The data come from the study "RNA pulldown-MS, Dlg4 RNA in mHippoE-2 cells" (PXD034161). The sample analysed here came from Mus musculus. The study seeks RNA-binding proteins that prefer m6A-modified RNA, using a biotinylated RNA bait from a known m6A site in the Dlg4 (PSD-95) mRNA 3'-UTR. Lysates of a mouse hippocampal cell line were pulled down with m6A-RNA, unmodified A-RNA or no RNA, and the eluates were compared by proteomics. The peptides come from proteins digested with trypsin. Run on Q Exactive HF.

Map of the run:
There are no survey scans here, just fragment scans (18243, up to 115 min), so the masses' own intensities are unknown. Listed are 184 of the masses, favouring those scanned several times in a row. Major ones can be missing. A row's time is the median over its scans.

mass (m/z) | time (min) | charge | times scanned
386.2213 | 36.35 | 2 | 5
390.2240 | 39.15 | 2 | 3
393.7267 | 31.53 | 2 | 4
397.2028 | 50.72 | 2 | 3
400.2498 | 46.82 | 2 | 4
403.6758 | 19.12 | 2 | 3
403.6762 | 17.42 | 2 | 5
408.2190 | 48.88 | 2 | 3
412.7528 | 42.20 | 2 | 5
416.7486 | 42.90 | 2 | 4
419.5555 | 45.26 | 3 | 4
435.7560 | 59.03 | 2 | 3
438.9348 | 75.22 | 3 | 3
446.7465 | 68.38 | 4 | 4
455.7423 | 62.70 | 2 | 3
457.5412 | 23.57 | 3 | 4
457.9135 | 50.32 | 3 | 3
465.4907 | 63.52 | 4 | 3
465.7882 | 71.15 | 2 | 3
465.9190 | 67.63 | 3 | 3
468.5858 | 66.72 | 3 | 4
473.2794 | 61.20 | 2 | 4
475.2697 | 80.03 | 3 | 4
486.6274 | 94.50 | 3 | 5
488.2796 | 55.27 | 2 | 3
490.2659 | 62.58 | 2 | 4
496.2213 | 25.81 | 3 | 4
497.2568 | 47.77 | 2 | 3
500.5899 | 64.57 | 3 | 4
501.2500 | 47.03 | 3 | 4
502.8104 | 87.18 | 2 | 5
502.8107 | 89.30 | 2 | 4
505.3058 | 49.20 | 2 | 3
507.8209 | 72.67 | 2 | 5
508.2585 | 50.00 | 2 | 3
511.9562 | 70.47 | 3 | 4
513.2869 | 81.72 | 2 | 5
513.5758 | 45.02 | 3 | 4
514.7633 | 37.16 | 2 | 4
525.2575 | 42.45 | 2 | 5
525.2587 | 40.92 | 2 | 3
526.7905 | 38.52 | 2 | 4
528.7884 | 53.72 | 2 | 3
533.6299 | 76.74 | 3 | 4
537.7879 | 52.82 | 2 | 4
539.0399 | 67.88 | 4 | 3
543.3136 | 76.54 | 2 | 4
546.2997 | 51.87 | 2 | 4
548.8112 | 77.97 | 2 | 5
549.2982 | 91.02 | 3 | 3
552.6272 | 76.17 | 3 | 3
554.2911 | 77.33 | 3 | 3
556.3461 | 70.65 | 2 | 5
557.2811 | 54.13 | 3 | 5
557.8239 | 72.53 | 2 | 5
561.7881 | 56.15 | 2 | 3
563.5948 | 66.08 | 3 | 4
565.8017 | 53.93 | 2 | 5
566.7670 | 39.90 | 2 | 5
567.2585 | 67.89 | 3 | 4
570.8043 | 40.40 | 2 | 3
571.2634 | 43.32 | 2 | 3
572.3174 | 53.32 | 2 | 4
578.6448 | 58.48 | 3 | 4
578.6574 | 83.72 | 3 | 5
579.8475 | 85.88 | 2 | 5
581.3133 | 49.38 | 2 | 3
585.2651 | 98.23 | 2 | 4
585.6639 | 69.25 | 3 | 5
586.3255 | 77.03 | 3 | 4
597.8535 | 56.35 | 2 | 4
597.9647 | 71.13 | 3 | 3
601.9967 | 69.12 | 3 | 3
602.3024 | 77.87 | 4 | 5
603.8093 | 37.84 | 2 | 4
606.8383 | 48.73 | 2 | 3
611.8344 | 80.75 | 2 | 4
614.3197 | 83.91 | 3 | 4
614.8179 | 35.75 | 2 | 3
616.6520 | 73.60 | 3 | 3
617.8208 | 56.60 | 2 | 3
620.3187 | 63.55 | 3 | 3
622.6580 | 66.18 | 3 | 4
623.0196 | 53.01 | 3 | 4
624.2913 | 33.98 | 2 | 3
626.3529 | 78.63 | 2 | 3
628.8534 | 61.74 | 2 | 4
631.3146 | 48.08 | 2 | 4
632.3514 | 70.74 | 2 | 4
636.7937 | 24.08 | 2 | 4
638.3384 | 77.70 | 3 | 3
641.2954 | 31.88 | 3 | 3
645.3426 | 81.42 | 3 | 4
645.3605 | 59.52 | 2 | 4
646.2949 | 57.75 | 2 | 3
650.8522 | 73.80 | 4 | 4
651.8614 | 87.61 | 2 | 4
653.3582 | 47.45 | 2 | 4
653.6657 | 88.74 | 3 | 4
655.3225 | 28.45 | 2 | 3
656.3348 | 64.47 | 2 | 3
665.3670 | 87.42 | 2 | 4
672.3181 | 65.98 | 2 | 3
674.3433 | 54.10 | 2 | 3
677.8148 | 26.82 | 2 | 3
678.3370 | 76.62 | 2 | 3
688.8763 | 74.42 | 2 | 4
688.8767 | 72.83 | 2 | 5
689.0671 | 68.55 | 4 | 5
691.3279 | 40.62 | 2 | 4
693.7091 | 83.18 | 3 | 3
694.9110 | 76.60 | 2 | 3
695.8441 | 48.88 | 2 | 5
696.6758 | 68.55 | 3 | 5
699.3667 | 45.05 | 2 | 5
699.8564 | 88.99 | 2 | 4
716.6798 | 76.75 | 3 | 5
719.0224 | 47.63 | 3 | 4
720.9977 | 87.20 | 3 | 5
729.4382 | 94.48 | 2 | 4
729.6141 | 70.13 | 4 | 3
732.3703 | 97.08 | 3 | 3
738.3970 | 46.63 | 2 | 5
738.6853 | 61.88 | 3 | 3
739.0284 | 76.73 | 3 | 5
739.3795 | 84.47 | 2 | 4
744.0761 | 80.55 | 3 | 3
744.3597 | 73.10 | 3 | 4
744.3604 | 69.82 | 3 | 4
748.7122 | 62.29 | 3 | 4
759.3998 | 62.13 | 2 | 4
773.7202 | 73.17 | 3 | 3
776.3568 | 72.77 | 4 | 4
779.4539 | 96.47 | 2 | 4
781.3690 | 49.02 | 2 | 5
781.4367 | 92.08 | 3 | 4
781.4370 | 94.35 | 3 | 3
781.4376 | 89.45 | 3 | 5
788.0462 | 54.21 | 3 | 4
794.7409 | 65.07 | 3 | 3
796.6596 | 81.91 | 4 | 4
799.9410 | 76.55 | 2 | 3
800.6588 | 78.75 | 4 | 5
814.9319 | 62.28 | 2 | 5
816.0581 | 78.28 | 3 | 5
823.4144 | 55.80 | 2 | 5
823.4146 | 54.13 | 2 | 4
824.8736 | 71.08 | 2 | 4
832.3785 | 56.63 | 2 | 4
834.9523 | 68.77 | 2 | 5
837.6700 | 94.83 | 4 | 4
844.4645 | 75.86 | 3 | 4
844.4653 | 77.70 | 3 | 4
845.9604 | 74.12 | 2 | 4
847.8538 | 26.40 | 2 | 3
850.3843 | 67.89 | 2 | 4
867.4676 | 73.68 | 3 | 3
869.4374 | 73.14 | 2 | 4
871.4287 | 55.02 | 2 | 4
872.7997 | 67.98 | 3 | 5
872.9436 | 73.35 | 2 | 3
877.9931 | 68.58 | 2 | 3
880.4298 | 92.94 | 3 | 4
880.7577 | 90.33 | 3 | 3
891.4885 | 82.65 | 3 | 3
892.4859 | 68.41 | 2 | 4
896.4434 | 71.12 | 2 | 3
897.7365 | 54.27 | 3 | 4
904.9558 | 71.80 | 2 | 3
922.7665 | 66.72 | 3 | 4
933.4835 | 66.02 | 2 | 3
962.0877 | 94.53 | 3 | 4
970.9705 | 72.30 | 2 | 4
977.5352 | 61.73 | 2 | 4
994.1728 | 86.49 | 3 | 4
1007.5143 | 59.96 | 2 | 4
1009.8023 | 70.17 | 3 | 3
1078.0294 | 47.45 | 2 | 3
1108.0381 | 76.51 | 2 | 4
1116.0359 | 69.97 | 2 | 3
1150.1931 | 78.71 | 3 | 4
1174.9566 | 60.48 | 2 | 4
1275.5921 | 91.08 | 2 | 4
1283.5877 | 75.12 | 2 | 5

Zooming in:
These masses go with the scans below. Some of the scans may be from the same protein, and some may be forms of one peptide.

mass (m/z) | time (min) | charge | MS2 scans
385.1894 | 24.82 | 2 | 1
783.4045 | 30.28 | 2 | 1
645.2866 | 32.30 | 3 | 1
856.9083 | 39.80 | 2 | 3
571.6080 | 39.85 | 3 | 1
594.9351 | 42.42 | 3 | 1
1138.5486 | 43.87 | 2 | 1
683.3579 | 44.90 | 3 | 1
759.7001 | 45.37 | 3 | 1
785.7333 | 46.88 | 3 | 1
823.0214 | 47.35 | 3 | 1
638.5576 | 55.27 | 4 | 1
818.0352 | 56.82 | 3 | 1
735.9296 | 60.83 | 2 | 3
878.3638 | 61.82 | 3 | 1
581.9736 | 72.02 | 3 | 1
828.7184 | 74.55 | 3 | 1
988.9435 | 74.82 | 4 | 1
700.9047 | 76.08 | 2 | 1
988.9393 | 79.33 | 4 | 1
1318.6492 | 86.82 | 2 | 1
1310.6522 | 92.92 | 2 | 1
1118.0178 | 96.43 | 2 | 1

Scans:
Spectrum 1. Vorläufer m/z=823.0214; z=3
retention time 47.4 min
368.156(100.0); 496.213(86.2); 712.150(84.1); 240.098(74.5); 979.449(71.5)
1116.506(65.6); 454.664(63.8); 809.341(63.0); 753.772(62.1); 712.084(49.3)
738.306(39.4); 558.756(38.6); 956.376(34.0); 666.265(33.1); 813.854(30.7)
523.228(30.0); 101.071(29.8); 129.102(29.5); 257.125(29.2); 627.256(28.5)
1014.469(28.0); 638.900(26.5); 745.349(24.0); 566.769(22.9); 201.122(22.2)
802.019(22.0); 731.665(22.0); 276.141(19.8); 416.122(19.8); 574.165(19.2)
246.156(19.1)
Fragment assignments: y2 +AR at 246.16; y6 at 738.31; y7 +A at 809.34; y8 +M(ox) at 956.38; b2 +(pyro)-QQ at 240.10; b3 +Q at 368.16; b4 +Q at 496.21; b5 +M at 627.26; y7-CH4SO at 745.35; immonium Q at 101.07
What it could be:
#1 (pyro)-QQQQMEQEKQELM(ox)ASM(ox)EEAR [probable]

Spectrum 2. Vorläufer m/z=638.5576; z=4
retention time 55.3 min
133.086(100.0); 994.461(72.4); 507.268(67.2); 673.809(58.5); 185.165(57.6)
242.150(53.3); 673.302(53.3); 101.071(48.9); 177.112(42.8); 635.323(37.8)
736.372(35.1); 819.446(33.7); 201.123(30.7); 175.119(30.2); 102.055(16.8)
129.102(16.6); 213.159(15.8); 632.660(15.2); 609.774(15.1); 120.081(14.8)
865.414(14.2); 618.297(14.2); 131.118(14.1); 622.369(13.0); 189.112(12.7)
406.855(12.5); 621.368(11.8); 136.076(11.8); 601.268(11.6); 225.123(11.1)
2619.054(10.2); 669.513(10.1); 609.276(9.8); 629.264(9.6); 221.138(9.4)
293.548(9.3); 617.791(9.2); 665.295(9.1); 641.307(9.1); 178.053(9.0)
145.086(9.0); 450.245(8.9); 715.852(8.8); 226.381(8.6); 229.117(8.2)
Fragment assignments: y1 +R at 175.12; y3 +FQ at 450.25; y4 +G at 507.27; y5 +Q at 635.32; y6 +T at 736.37; y7 +E at 865.41; y8 +E at 994.46; b2 +LQ at 242.15; b10^2+ at 609.28; b11^2+ +Q at 673.30; y5-NH3 at 618.30; b2-NH3 at 225.12; immonium Q at 101.07; immonium E at 102.06; immonium F at 120.08; b11^2+ isotope at 673.81
What it could be:
#1 LQEDKEQM(ox)AQQLVEETQGFQR [confident]

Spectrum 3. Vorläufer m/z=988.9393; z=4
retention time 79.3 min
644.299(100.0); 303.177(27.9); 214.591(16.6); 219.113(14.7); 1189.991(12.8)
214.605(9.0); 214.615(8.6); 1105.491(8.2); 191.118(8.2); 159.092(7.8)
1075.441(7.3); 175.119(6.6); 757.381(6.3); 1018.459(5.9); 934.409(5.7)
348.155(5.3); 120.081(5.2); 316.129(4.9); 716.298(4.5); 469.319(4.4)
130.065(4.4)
Fragment assignments: y1 +R at 175.12; y2 +Q at 303.18; y5 +PED at 644.30; y6 +I at 757.38; y8 +NM(ox) at 1018.46; y9 +S at 1105.49; b2 +AF at 219.11; b3 +E at 348.16; b8 at 934.41; a2 at 191.12; int. WE at 316.13; immonium F at 120.08; immonium W at 159.09
What it could be:
#1 AFEETQIDIPGGGSHGGSSM(ox)SLWEVMQSNM(ox)IPEDQR [possible]
#2 AFEETQIDIPGGGSHGGSSMSLWEVM(ox)QSNM(ox)IPEDQR [possible]
The fragments leave the site open.

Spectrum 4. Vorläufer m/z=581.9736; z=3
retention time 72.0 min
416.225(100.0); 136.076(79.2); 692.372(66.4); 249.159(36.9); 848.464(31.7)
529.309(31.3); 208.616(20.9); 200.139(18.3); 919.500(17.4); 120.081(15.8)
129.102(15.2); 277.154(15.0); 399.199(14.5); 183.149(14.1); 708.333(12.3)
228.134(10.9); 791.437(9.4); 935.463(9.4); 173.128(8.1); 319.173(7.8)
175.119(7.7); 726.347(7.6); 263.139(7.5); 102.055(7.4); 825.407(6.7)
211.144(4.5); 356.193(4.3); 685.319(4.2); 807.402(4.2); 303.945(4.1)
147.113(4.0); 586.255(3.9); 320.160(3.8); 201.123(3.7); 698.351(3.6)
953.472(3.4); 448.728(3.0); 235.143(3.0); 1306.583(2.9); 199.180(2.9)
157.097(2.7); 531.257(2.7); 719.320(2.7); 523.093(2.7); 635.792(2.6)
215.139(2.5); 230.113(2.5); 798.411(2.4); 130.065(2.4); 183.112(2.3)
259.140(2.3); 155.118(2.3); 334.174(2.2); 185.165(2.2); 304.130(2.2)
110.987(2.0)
Fragment assignments: y1 +R at 175.12; y3 +GS at 319.17; y4 +P at 416.23; y4^2+ at 208.62; y5 +L at 529.31; y6 +Y at 692.37; y7 +V at 791.44; y8 +G at 848.46; y9 +A at 919.50; b2 +YL at 277.15; b7 at 726.35; b8 +V at 825.41; b10 +AG at 953.47; y4-NH3 at 399.20; b7-H2O at 708.33; b8-H2O at 807.40; b10-H2O at 935.46; a2 at 249.16; a7 at 698.35; int. GV-CO at 129.10; int. GV at 157.10; int. LP-CO at 183.15; int. LP at 211.14; int. GAV at 228.13; int. TGA at 230.11; int. VY-CO at 235.14; int. VY at 263.14; int. GVY at 320.16; int. LYG at 334.17; immonium Y at 136.08
What it could be:
#1 YLYGTGAVAGVYLPGSR [confident]

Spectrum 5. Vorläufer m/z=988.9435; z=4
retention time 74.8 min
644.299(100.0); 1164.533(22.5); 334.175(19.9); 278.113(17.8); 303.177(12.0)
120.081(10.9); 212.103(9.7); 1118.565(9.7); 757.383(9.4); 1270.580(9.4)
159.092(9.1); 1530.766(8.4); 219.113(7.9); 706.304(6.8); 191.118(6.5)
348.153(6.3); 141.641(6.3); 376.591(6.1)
Fragment assignments: y2 +QR at 303.18; y5 +PED at 644.30; y6 +I at 757.38; b2 +AF at 219.11; b3 +E at 348.15; b6 +ETQ at 706.30; a2 at 191.12; int. PGG at 212.10; immonium F at 120.08; immonium W at 159.09
What it could be:
#1 AFEETQIDIPGGGSHGGSSM(ox)SLWEVM(ox)QSNMIPEDQR [unlikely]
#2 AFEETQIDIPGGGSHGGSSMSLWEVM(ox)QSNM(ox)IPEDQR [unlikely]
#3 AFEETQIDIPGGGSHGGSSM(ox)SLWEVMQSNM(ox)IPEDQR [unlikely]
The fragments leave the site open.

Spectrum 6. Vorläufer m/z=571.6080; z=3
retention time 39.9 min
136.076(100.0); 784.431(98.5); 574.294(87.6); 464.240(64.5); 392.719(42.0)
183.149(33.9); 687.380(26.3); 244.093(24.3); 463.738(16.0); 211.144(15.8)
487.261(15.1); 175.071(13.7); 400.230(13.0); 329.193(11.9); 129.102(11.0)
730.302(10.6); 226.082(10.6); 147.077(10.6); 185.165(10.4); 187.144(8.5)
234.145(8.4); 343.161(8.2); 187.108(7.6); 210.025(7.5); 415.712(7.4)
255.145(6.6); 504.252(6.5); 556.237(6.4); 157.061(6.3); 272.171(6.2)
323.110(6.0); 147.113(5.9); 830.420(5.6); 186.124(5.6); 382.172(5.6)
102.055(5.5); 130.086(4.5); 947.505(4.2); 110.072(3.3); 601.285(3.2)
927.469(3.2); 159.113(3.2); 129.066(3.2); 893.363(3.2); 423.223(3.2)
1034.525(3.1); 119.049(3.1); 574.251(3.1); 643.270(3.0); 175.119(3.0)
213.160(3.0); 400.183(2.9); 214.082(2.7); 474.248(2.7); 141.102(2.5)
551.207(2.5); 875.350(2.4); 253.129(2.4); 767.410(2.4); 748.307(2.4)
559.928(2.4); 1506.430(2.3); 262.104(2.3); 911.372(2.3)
Fragment assignments: y1 +R at 175.12; y2 +P at 272.17; y3 +G at 329.19; y4 +A at 400.23; y5 +S at 487.26; y6 +S at 574.29; y7 +I at 687.38; y8 +P at 784.43; y8^2+ at 392.72; y9^2+ +Y at 474.25; y10 +S at 1034.53; b2 +SS at 175.07; b3 +S at 262.10; y2-NH3 at 255.15; y8-NH3 at 767.41; b2-H2O at 157.06; b3-H2O at 244.09; b4-H2O at 343.16; b5-H2O at 400.18; b7-H2O at 574.25; b9-H2O at 748.31; b10-H2O at 911.37; a2 at 147.08; int. AG at 129.07; int. SV-CO at 159.11; int. PI-CO at 183.15; int. SV at 187.11; int. PI at 211.14; immonium Y at 136.08
What it could be:
#1 SSSVGSSSSYPISSAGPR [confident]

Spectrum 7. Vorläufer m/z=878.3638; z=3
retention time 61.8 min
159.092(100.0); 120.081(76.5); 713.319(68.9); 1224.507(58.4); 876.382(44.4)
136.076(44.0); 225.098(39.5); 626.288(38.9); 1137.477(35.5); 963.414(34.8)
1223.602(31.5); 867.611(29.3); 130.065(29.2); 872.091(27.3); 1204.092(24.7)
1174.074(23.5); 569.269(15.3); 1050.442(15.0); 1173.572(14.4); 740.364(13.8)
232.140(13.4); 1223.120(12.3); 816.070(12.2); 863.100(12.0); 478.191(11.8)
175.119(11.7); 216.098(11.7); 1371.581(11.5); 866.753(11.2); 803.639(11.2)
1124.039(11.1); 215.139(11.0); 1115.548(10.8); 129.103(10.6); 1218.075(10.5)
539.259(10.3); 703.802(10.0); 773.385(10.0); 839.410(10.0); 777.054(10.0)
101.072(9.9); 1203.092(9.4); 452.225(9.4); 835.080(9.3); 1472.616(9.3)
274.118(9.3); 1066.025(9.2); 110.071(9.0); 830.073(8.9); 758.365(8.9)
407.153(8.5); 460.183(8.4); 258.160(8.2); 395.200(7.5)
Fragment assignments: y1 +R at 175.12; y2 +G at 232.14; y3 +Y at 395.20; y4 +G at 452.23; y5 +S at 539.26; y6 +S at 626.29; y7 +S at 713.32; y8 +Y at 876.38; y9 +S at 963.41; y10 +S at 1050.44; y11 +S at 1137.48; y12 +S at 1224.51; y13 +F at 1371.58; y14 +T at 1472.62; b4 at 407.15; b5 +A at 478.19; b3-H2O at 274.12; b5-H2O at 460.18; immonium F at 120.08; immonium Y at 136.08
What it could be:
#1 GSFDATGSGFSM(ox)TFSSSSYSSSGYGR [confident]

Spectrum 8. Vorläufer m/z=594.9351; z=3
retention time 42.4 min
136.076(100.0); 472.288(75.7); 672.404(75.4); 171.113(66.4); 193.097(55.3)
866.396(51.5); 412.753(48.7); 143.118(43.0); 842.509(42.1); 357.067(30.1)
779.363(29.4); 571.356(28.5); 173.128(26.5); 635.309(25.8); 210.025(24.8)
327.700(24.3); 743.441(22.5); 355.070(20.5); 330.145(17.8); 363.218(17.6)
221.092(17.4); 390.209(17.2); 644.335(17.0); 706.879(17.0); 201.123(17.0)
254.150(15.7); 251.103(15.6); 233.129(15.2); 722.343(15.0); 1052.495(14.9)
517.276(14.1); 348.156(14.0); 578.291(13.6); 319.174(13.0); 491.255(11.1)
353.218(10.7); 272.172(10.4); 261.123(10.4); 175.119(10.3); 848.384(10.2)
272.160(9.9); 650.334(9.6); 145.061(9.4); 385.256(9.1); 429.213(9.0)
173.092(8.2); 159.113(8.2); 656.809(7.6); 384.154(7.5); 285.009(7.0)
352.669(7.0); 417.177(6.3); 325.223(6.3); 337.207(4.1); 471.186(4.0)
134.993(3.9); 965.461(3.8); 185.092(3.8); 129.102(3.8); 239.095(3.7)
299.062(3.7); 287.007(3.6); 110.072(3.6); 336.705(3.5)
Fragment assignments: y1 +R at 175.12; y3 +GS at 319.17; y4 +A at 390.21; y5 +T at 491.26; y6 +S at 578.29; y7 +G at 635.31; y8 +S at 722.34; y9 +G at 779.36; y10 +S at 866.40; y11 +V at 965.46; y12 +S at 1052.50; y14^2+ +PY at 656.81; b2 +GY at 221.09; b3 +Y at 384.15; b4 +S at 471.19; y8-H2O^2+ at 352.67; y10-H2O at 848.38; a2 at 193.10; int. YSP-H2O at 330.15; int. YSP at 348.16; immonium Y at 136.08
What it could be:
#1 GYYSPYSVSGSGSTAGSR [confident]

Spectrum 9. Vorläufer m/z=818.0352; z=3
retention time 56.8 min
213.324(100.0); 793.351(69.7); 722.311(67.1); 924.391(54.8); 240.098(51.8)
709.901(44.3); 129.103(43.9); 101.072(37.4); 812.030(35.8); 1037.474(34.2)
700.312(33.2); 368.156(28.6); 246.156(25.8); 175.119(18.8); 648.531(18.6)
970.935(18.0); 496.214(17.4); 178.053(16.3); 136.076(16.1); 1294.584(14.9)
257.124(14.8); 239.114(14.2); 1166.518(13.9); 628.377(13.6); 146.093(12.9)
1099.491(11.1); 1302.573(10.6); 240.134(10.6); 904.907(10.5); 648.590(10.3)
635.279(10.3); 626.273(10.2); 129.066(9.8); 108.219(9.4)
Fragment assignments: y1 +R at 175.12; y2 +A at 246.16; y5 +MEE at 635.28; y6 +S at 722.31; y7 +A at 793.35; y8 +M at 924.39; y9 +L at 1037.47; y10 +E at 1166.52; y11 +Q at 1294.58; y15^2+ at 904.91; b2 +QQ at 257.12; b2-H2O at 239.11; b2-NH3 at 240.10; b3-NH3 at 368.16; b4-NH3 at 496.21; b5-H2O at 626.27; a1 at 101.07; p-H2O^3+ at 812.03
What it could be:
#1 QQQQMEQEKQELMASMEEAR [confident]

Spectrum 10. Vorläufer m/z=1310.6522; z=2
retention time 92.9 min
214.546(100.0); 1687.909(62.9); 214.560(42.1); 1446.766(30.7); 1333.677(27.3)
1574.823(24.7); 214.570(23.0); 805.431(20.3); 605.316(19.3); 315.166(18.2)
Fragment assignments: y5 at 605.32; y7 +SI at 805.43; y12 at 1333.68; y13 +L at 1446.77; y14 +Q at 1574.82; y15 +L at 1687.91; b3 +SQV at 315.17
What it could be:
#1 SQVMDEATALQLQEGLTSIEEVTK [probable]

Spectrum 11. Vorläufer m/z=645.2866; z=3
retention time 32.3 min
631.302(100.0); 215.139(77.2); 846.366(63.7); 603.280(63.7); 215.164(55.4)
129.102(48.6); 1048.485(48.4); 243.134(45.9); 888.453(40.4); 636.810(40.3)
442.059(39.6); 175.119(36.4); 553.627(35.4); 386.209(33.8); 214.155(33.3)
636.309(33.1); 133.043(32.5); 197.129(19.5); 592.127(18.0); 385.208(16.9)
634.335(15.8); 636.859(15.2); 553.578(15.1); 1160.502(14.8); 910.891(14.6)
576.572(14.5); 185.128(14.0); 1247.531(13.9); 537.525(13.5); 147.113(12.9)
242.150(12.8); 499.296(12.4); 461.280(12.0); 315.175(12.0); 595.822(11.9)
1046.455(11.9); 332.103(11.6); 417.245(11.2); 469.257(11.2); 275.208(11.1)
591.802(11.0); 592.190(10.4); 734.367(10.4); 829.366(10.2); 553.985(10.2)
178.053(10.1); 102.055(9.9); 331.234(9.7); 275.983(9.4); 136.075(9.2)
Fragment assignments: y1 +K at 147.11; y2 +K at 275.21; y9 at 1046.46; y11 +GG at 1160.50; y12 +S at 1247.53; y17^2+ at 846.37; y18^2+ +E at 910.89; b2 +LE at 243.13; y1-H2O at 129.10; a2 at 215.14; int. GGGC(cam) at 332.10; immonium E at 102.06; immonium C(cam) at 133.04
What it could be:
#1 LEGGGC(cam)LSGGPEDEGEDKK [probable]

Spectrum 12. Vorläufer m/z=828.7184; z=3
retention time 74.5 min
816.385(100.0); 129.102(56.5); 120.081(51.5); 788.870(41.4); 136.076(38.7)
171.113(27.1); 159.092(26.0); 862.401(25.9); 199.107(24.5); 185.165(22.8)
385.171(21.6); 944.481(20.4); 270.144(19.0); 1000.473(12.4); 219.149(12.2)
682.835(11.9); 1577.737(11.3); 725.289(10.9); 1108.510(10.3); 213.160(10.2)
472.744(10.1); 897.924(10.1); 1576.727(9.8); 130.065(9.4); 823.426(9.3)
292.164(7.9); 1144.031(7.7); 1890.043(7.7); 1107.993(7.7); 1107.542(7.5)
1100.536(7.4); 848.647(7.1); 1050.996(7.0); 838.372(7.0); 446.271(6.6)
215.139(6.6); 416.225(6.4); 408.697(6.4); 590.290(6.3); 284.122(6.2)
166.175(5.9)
Fragment assignments: y4 at 416.23; y6 +SS at 590.29; y8 +PE at 816.39; y8^2+ at 408.70; y9 +K at 944.48; y9^2+ at 472.74; y10 +Y at 1107.54; y12^2+ +WA at 682.84; y14 +PD at 1576.73; y14^2+ at 788.87; y15^2+ +F at 862.40; y16^2+ +A at 897.92; y20^2+ at 1107.99; b2 +TP at 199.11; b3 +A at 270.14; b4 +D at 385.17; a2 at 171.11; int. PAD at 284.12; int. YK at 292.16; immonium F at 120.08; immonium Y at 136.08; immonium W at 159.09; y14 isotope at 1577.74
What it could be:
#1 TPADTGFAFPDWAYKPESSPGSR [confident]

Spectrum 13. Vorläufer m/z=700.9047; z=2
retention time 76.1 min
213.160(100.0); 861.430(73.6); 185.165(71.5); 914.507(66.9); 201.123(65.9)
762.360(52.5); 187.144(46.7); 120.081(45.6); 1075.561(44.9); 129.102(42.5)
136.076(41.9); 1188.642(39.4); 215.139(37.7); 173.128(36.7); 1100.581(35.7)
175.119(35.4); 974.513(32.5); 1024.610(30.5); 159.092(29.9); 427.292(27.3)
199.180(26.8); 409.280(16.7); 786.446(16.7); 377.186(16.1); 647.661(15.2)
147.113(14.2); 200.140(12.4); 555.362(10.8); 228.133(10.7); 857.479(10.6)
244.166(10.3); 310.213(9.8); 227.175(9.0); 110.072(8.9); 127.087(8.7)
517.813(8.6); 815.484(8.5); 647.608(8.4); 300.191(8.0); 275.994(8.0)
Fragment assignments: y1 +R at 175.12; y6 at 762.36; y7 +V at 861.43; y8 +I at 974.51; y9 +T at 1075.56; y10 +I at 1188.64; b2 +IV at 213.16; b4 +IT at 427.29; b4-H2O at 409.28; a2 at 185.17; int. IT-CO at 187.14; int. IT at 215.14
What it could be:
#1 IVITIVEEVETR [confident]
Likely interfering peptide: SLVWGAEAVQALR [z=2] - b2 at 201.12; b3 at 300.19; y7 at 786.45; y8 at 857.48; y9 at 914.51; y10 at 1100.58

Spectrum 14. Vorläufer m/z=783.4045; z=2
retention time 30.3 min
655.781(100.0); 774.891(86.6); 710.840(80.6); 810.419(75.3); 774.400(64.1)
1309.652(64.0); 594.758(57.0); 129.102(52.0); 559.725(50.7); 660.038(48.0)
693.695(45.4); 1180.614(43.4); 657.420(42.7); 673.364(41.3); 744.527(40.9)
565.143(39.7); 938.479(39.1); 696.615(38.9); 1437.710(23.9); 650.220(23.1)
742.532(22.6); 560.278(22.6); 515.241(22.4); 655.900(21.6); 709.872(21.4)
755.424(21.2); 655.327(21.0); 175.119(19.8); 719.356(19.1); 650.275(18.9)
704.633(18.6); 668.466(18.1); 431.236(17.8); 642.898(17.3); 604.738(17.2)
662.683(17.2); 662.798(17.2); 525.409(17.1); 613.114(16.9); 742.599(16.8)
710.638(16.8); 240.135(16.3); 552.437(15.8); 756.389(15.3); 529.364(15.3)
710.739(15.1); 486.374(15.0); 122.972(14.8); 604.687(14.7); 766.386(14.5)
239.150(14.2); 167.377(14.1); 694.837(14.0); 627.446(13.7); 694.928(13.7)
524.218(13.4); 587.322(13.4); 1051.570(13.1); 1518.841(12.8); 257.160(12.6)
Fragment assignments: y1 +R at 175.12; y3 +QQ at 431.24; y4 +E at 560.28; y5 +L at 673.36; y6 +H at 810.42; y7 +Q at 938.48; y8 +L at 1051.57; y9 +E at 1180.61; y10 +E at 1309.65; y10^2+ at 655.33; y11 +Q at 1437.71; y11^2+ at 719.36; b2 +KQ at 257.16; b4 +EE at 515.24; b6 +LQ at 756.39; y11-NH3^2+ at 710.84; b2-H2O at 239.15; b2-NH3 at 240.14; p-H2O^2+ at 774.40; p-NH3^2+ at 774.89
What it could be:
#1 KQEELQHLEQQR [confident]

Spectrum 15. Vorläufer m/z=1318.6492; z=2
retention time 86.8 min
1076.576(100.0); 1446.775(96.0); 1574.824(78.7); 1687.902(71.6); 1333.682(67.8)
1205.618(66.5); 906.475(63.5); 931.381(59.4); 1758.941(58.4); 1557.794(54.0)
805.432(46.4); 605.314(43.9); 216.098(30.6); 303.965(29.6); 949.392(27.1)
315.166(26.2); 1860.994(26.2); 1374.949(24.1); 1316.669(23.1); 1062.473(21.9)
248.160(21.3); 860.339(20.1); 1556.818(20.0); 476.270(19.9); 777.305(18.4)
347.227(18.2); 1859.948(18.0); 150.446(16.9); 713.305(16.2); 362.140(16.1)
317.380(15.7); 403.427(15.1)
Compared with scan 10, this peptide measures about 15.99 Da heavier. Shared peaks include scan 10's b3, y5, y7, y12, y13, y14 and y15.
Fragment assignments: y2 +TK at 248.16; y3 +V at 347.23; y4 +E at 476.27; y5 +E at 605.31; y7 +SI at 805.43; y8 +T at 906.48; y10 +GL at 1076.58; y11 +E at 1205.62; y12 +Q at 1333.68; y13 +L at 1446.78; y14 +Q at 1574.82; y15 +L at 1687.90; y16 +A at 1758.94; b2 +SQ at 216.10; b3 +V at 315.17; b7 at 777.31; b9 +TA at 949.39; b10 +L at 1062.47; y12-NH3 at 1316.67; y14-H2O at 1556.82; y14-NH3 at 1557.79; b7-CH4SO at 713.31; b8-H2O at 860.34; b9-H2O at 931.38; int. VM(ox)D at 362.14
What it could be:
#1 SQVM(ox)DEATALQLQEGLTSIEEVTK [confident]

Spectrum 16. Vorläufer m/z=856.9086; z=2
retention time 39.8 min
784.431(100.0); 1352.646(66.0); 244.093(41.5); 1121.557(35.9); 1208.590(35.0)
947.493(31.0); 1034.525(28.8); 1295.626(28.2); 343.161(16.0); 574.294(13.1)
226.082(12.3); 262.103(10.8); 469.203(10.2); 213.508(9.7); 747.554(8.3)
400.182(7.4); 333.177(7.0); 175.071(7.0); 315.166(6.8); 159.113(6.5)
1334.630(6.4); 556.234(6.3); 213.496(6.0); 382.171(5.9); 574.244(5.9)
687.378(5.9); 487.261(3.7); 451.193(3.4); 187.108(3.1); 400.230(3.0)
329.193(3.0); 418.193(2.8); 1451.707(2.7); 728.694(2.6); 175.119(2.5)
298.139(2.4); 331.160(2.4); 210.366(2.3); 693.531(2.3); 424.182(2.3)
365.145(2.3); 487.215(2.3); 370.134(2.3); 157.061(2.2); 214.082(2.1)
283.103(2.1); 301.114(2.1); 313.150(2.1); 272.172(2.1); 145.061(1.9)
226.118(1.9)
The same neutral mass as scan 6, in a different charge state and at about the same time. Shared peaks include scan 6's y2, y3, y4, y5, y6, y7, y8 and y10.
Fragment assignments: y1 +R at 175.12; y2 +P at 272.17; y3 +G at 329.19; y4 +A at 400.23; y5 +S at 487.26; y6 +S at 574.29; y7 +I at 687.38; y8 +P at 784.43; y9 +Y at 947.49; y10 +S at 1034.53; y11 +S at 1121.56; y12 +S at 1208.59; y13 +S at 1295.63; y14 +G at 1352.65; y15 +V at 1451.71; b2 +SS at 175.07; b3 +S at 262.10; b5 +VG at 418.19; y14-H2O at 1334.63; b2-H2O at 157.06; b3-H2O at 244.09; b4-H2O at 343.16; b5-H2O at 400.18; b6-H2O at 487.22; b7-H2O at 574.24; int. GS at 145.06; int. SV-CO at 159.11; int. SV at 187.11; int. AGP at 226.12; int. SAGP at 313.15; int. SSVG at 331.16
What it could be:
#1 SSSVGSSSSYPISSAGPR [confident]

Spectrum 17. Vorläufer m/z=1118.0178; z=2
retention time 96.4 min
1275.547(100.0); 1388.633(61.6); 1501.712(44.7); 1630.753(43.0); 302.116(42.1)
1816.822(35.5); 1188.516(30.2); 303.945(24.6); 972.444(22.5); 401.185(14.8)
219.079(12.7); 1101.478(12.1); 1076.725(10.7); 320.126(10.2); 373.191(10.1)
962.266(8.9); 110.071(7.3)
Fragment assignments: y7 at 972.44; y8 +E at 1101.48; y9 +S at 1188.52; y10 +S at 1275.55; y11 +I at 1388.63; y12 +L at 1501.71; y13 +E at 1630.75; y14 +W at 1816.82; b2 +AM(ox) at 219.08; b3 +T at 320.13; b3-H2O at 302.12; b4-H2O at 401.19
What it could be:
#1 AM(ox)TVWELISSEYFTEEQR [confident]

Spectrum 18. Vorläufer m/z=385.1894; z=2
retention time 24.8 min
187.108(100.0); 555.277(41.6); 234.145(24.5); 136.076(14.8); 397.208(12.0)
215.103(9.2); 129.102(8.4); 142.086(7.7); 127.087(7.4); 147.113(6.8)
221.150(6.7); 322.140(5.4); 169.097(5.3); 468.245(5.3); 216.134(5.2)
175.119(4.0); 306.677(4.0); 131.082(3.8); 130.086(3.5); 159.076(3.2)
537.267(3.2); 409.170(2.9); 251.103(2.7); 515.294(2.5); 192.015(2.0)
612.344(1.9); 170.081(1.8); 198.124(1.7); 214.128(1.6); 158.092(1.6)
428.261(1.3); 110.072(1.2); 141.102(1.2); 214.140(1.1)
Fragment assignments: y1 +K at 147.11; y2 +S at 234.15; y3 +Y at 397.21; y4 +A at 468.25; y5 +S at 555.28; b2 +DV at 215.10; y1-H2O at 129.10; y1-NH3 at 130.09; y2-H2O at 216.13; y5-H2O at 537.27; a2 at 187.11; int. SA-CO at 131.08; int. SA at 159.08; int. YS at 251.10; int. SAY at 322.14; int. SAYS at 409.17; immonium Y at 136.08
What it could be:
#1 DVSAYSK [confident]

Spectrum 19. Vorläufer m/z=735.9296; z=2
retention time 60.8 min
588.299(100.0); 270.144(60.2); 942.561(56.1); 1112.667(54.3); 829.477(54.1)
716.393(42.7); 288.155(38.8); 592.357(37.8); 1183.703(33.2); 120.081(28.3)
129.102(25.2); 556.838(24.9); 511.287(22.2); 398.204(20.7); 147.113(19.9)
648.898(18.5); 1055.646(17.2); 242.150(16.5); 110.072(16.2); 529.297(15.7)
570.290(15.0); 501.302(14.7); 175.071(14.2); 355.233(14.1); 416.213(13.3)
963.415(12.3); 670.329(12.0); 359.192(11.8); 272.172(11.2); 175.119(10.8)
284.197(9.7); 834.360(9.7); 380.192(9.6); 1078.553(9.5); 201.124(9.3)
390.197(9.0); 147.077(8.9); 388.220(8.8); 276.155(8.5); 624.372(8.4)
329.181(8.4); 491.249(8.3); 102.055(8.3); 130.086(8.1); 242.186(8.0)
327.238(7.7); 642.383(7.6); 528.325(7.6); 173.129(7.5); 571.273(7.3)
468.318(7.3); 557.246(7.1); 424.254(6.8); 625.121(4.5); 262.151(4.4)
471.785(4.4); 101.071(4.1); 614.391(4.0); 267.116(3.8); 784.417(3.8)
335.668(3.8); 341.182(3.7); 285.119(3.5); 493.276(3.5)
Fragment assignments: y1 +K at 147.11; y2 +E at 276.16; y3 +N at 390.20; y4 +T at 491.25; y5 +P at 588.30; y6 +K at 716.39; y7 +L at 829.48; y8 +L at 942.56; y8^2+ at 471.79; y9 +L at 1055.65; y9^2+ at 528.33; y10 +G at 1112.67; y10^2+ at 556.84; y11 +A at 1183.70; y11^2+ at 592.36; y12^2+ +I at 648.90; b2 +SS at 175.07; b3 +I at 288.16; b4 +A at 359.19; b5 +G at 416.21; b6 +L at 529.30; b7 +L at 642.38; y1-H2O at 129.10; y1-NH3 at 130.09; y5-H2O at 570.29; y5-NH3 at 571.27; b3-H2O at 270.14; b4-H2O at 341.18; b5-H2O at 398.20; b6-H2O at 511.29; b7-H2O at 624.37; a2 at 147.08; a5 at 388.22; a6 at 501.30; a7 at 614.39; int. SI-CO at 173.13; int. SI at 201.12; int. IAG at 242.15; int. LK at 242.19; int. GLL at 284.20; int. SIAG at 329.18; int. IAGL at 355.23; immonium E at 102.06
What it could be:
#1 SSIAGLLLKPTNEK [confident]

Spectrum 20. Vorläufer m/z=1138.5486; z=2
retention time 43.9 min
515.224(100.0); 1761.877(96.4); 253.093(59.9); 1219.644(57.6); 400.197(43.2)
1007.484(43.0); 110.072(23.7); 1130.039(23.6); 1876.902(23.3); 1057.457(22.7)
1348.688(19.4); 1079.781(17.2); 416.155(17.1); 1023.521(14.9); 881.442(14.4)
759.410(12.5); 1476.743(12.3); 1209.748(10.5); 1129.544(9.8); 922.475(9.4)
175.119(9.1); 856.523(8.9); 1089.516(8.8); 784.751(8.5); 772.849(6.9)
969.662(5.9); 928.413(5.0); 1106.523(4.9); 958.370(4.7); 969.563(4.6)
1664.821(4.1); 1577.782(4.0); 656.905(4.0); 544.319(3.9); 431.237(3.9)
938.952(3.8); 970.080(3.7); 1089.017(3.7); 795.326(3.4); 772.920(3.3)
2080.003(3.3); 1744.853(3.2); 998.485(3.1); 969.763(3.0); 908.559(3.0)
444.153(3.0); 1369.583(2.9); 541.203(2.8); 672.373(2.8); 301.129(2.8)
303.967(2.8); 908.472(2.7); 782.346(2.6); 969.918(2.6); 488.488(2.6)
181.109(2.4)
Fragment assignments: y1 +R at 175.12; y3 +QQ at 431.24; y4 +L at 544.32; y5 +Q at 672.37; y6 +S at 759.41; y7 +Y at 922.48; y8 +T at 1023.52; y10 +PV at 1219.64; y11 +E at 1348.69; y12 +Q at 1476.74; y13 +T at 1577.78; y14 +S at 1664.82; y15 +P at 1761.88; y15^2+ at 881.44; y16 +D at 1876.90; y16^2+ at 938.95; y17^2+ +H at 1007.48; y18^2+ +Y at 1089.02; b3 +VYH at 400.20; b4 +D at 515.22; b8 at 928.41; b9 +E at 1057.46; y15-NH3 at 1744.85; y17-H2O^2+ at 998.49; b7-H2O at 782.35; p-H2O^2+ at 1129.54; p-NH3^2+ at 1130.04; int. HD at 253.09; int. YH at 301.13; int. YHD at 416.16; immonium H at 110.07; y18^2+ isotope at 1089.52
What it could be:
#1 VYHDPSTQEPVTYSQLQQR [confident]

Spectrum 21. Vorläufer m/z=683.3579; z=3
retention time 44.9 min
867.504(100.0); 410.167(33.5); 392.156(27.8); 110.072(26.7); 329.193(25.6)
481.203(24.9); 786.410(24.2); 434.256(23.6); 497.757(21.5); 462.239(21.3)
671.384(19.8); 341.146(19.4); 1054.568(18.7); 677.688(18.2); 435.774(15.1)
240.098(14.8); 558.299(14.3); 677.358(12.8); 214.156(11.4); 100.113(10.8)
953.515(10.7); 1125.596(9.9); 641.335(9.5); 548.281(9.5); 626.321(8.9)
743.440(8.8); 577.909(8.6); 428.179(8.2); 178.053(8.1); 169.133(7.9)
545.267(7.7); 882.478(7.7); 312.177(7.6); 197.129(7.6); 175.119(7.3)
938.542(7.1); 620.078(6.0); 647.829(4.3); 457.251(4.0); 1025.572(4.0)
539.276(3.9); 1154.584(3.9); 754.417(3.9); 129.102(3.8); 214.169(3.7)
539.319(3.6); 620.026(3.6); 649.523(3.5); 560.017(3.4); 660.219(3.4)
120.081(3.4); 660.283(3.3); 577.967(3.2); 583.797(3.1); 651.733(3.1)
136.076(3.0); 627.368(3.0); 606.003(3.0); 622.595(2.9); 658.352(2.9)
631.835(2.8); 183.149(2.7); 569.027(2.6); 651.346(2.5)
Fragment assignments: y1 +R at 175.12; y2 +H at 312.18; y5 +SLE at 641.34; y6 +L at 754.42; y7 +Q at 882.48; y8 +A at 953.52; y9 +T at 1054.57; y10 +A at 1125.60; y11^2+ +H at 631.84; b5 at 545.27; b6 +L at 658.35; b7 +Q at 786.41; b8^2+ +H at 462.24; b9^2+ +A at 497.76; b10^2+ +T at 548.28; b11^2+ +A at 583.80; b12^2+ +Q at 647.83; b2-NH3^2+ at 120.08; b10-H2O^2+ at 539.28; p-H2O^3+ at 677.36; p-NH3^3+ at 677.69; immonium H at 110.07
What it could be:
#1 RVSSDLQHATAQLSLEHR [confident]

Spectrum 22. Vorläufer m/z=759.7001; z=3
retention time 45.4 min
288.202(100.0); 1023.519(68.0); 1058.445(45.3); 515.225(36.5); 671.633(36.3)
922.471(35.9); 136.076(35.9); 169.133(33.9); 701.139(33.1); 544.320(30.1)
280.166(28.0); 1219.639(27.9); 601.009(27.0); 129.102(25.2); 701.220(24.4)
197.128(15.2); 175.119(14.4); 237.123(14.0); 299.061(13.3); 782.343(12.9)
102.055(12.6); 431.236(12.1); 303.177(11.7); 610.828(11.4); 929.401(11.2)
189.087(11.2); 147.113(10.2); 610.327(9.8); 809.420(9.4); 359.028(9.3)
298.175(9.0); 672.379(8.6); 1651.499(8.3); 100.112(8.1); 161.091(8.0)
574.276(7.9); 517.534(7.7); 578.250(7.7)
Compared with scan 20, this peptide measures about 1.00 Da heavier. The peaks in common include that scan's b4, y1, y3, y4, y5, y7, y8 and y10. Shifted by that mass: scan 20's b8 to 929.40, b9 to 1058.45.
Fragment assignments: y1 +R at 175.12; y2 +Q at 303.18; y3 +Q at 431.24; y4 +L at 544.32; y5 +Q at 672.38; y7 +YS at 922.47; y8 +T at 1023.52; y10 +PV at 1219.64; y10^2+ at 610.33; b4 at 515.23; b8 at 929.40; b9 +E at 1058.45; b10^2+ +P at 578.25; b7-H2O at 782.34; int. ST-CO at 161.09; int. PV-CO at 169.13; int. ST at 189.09; int. PV at 197.13; int. PVT-H2O at 280.17; int. PVT at 298.18; immonium E at 102.06; immonium Y at 136.08; y10^2+ isotope at 610.83
What it could be:
#1 VYHDPSTQ(deam)EPVTYSQLQQR [confident]

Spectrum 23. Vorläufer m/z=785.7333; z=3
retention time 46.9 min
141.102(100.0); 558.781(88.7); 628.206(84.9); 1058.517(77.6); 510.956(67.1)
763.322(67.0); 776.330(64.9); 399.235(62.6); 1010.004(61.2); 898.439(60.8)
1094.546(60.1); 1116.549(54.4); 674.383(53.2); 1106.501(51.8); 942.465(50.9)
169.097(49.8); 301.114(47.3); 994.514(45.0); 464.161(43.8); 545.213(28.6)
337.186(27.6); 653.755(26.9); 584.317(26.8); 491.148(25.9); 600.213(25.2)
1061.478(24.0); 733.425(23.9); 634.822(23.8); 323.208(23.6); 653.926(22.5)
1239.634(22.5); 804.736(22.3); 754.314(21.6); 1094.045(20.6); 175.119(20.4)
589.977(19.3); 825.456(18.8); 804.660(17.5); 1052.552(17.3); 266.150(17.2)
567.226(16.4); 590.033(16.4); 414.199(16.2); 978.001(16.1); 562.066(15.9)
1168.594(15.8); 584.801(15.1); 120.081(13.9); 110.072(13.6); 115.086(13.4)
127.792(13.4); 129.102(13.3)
Fragment assignments: y10 at 1116.55; y10^2+ at 558.78; y19^2+ at 1010.00; y21^2+ +PA at 1094.05; b2 +AP at 169.10; b3 +P at 266.15; b4 +A at 337.19; b12 at 1168.59; b12^2+ at 584.80; b13 +A at 1239.63; y1-H2O at 129.10; y10-CH4SO at 1052.55; y19-CH4SO^2+ at 978.00; a2 at 141.10; int. PPK at 323.21
What it could be:
#1 APPAPPKPEPGEAPGVAQC(cam)M(ox)PLK [possible]

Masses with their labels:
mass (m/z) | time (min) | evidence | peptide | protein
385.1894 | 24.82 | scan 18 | DVSAYSK | Plec
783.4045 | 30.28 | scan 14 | KQEELQHLEQQR | Plec
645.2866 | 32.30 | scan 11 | LEGGGC(cam)LSGGPEDEGEDKK | Erf
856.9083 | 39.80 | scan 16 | SSSVGSSSSYPISSAGPR | Plec
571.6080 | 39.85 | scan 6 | SSSVGSSSSYPISSAGPR | Plec
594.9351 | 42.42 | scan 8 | GYYSPYSVSGSGSTAGSR | Plec
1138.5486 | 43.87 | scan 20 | VYHDPSTQEPVTYSQLQQR | Plec
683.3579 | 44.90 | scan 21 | RVSSDLQHATAQLSLEHR | Erf
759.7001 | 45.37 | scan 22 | VYHDPSTQ(deam)EPVTYSQLQQR | Plec
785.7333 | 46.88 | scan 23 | APPAPPKPEPGEAPGVAQC(cam)M(ox)PLK (uncertain) | Erf, if the peptide is right
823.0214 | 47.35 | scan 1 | (pyro)-QQQQMEQEKQELM(ox)ASM(ox)EEAR | Plec
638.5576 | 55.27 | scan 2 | LQEDKEQM(ox)AQQLVEETQGFQR | Plec
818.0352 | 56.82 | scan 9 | QQQQMEQEKQELMASMEEAR | Plec
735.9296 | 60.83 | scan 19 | SSIAGLLLKPTNEK | Plec
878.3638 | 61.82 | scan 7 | GSFDATGSGFSM(ox)TFSSSSYSSSGYGR | Plec
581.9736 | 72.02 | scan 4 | YLYGTGAVAGVYLPGSR | Plec
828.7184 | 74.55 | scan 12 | TPADTGFAFPDWAYKPESSPGSR | Erf
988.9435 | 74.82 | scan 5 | AFEETQIDIPGGGSHGGSSM(ox)SLWEVM(ox)QSNMIPEDQR (only a guess) | Plec, if the peptide is right
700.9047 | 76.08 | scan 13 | IVITIVEEVETR | Plec
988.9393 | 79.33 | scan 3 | AFEETQIDIPGGGSHGGSSM(ox)SLWEVMQSNM(ox)IPEDQR (site uncertain) | Plec
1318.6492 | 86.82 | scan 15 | SQVM(ox)DEATALQLQEGLTSIEEVTK | Plec
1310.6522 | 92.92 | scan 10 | SQVMDEATALQLQEGLTSIEEVTK | Plec
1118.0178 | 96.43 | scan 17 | AM(ox)TVWELISSEYFTEEQR | Plec

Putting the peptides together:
- Scans 1, 2, 3, 4, 6, 7, 8, 9, 10, 13, 14, 15, 16, 17, 18, 19, 20 and 22: 14 peptides of Plectin (Plec, Q9QXS1). These scans cover residues 2491-2511, 2682-2701, 2714-2725, 2840-2853, 3324-3342, 3394-3411, 3431-3442, 3710-3745, 3829-3845, 4044-4067, 4391-4408, 4571-4577, 4617-4634 and 4648-4673 of its 4691 residues. Scan 5 may belong here too.
- Scans 11, 12 and 21: 3 peptides of ETS domain-containing transcription factor ERF (Erf, P70459). These scans cover residues 3-25, 496-514 and 532-549 of its 551 residues. Scan 23 may belong here too.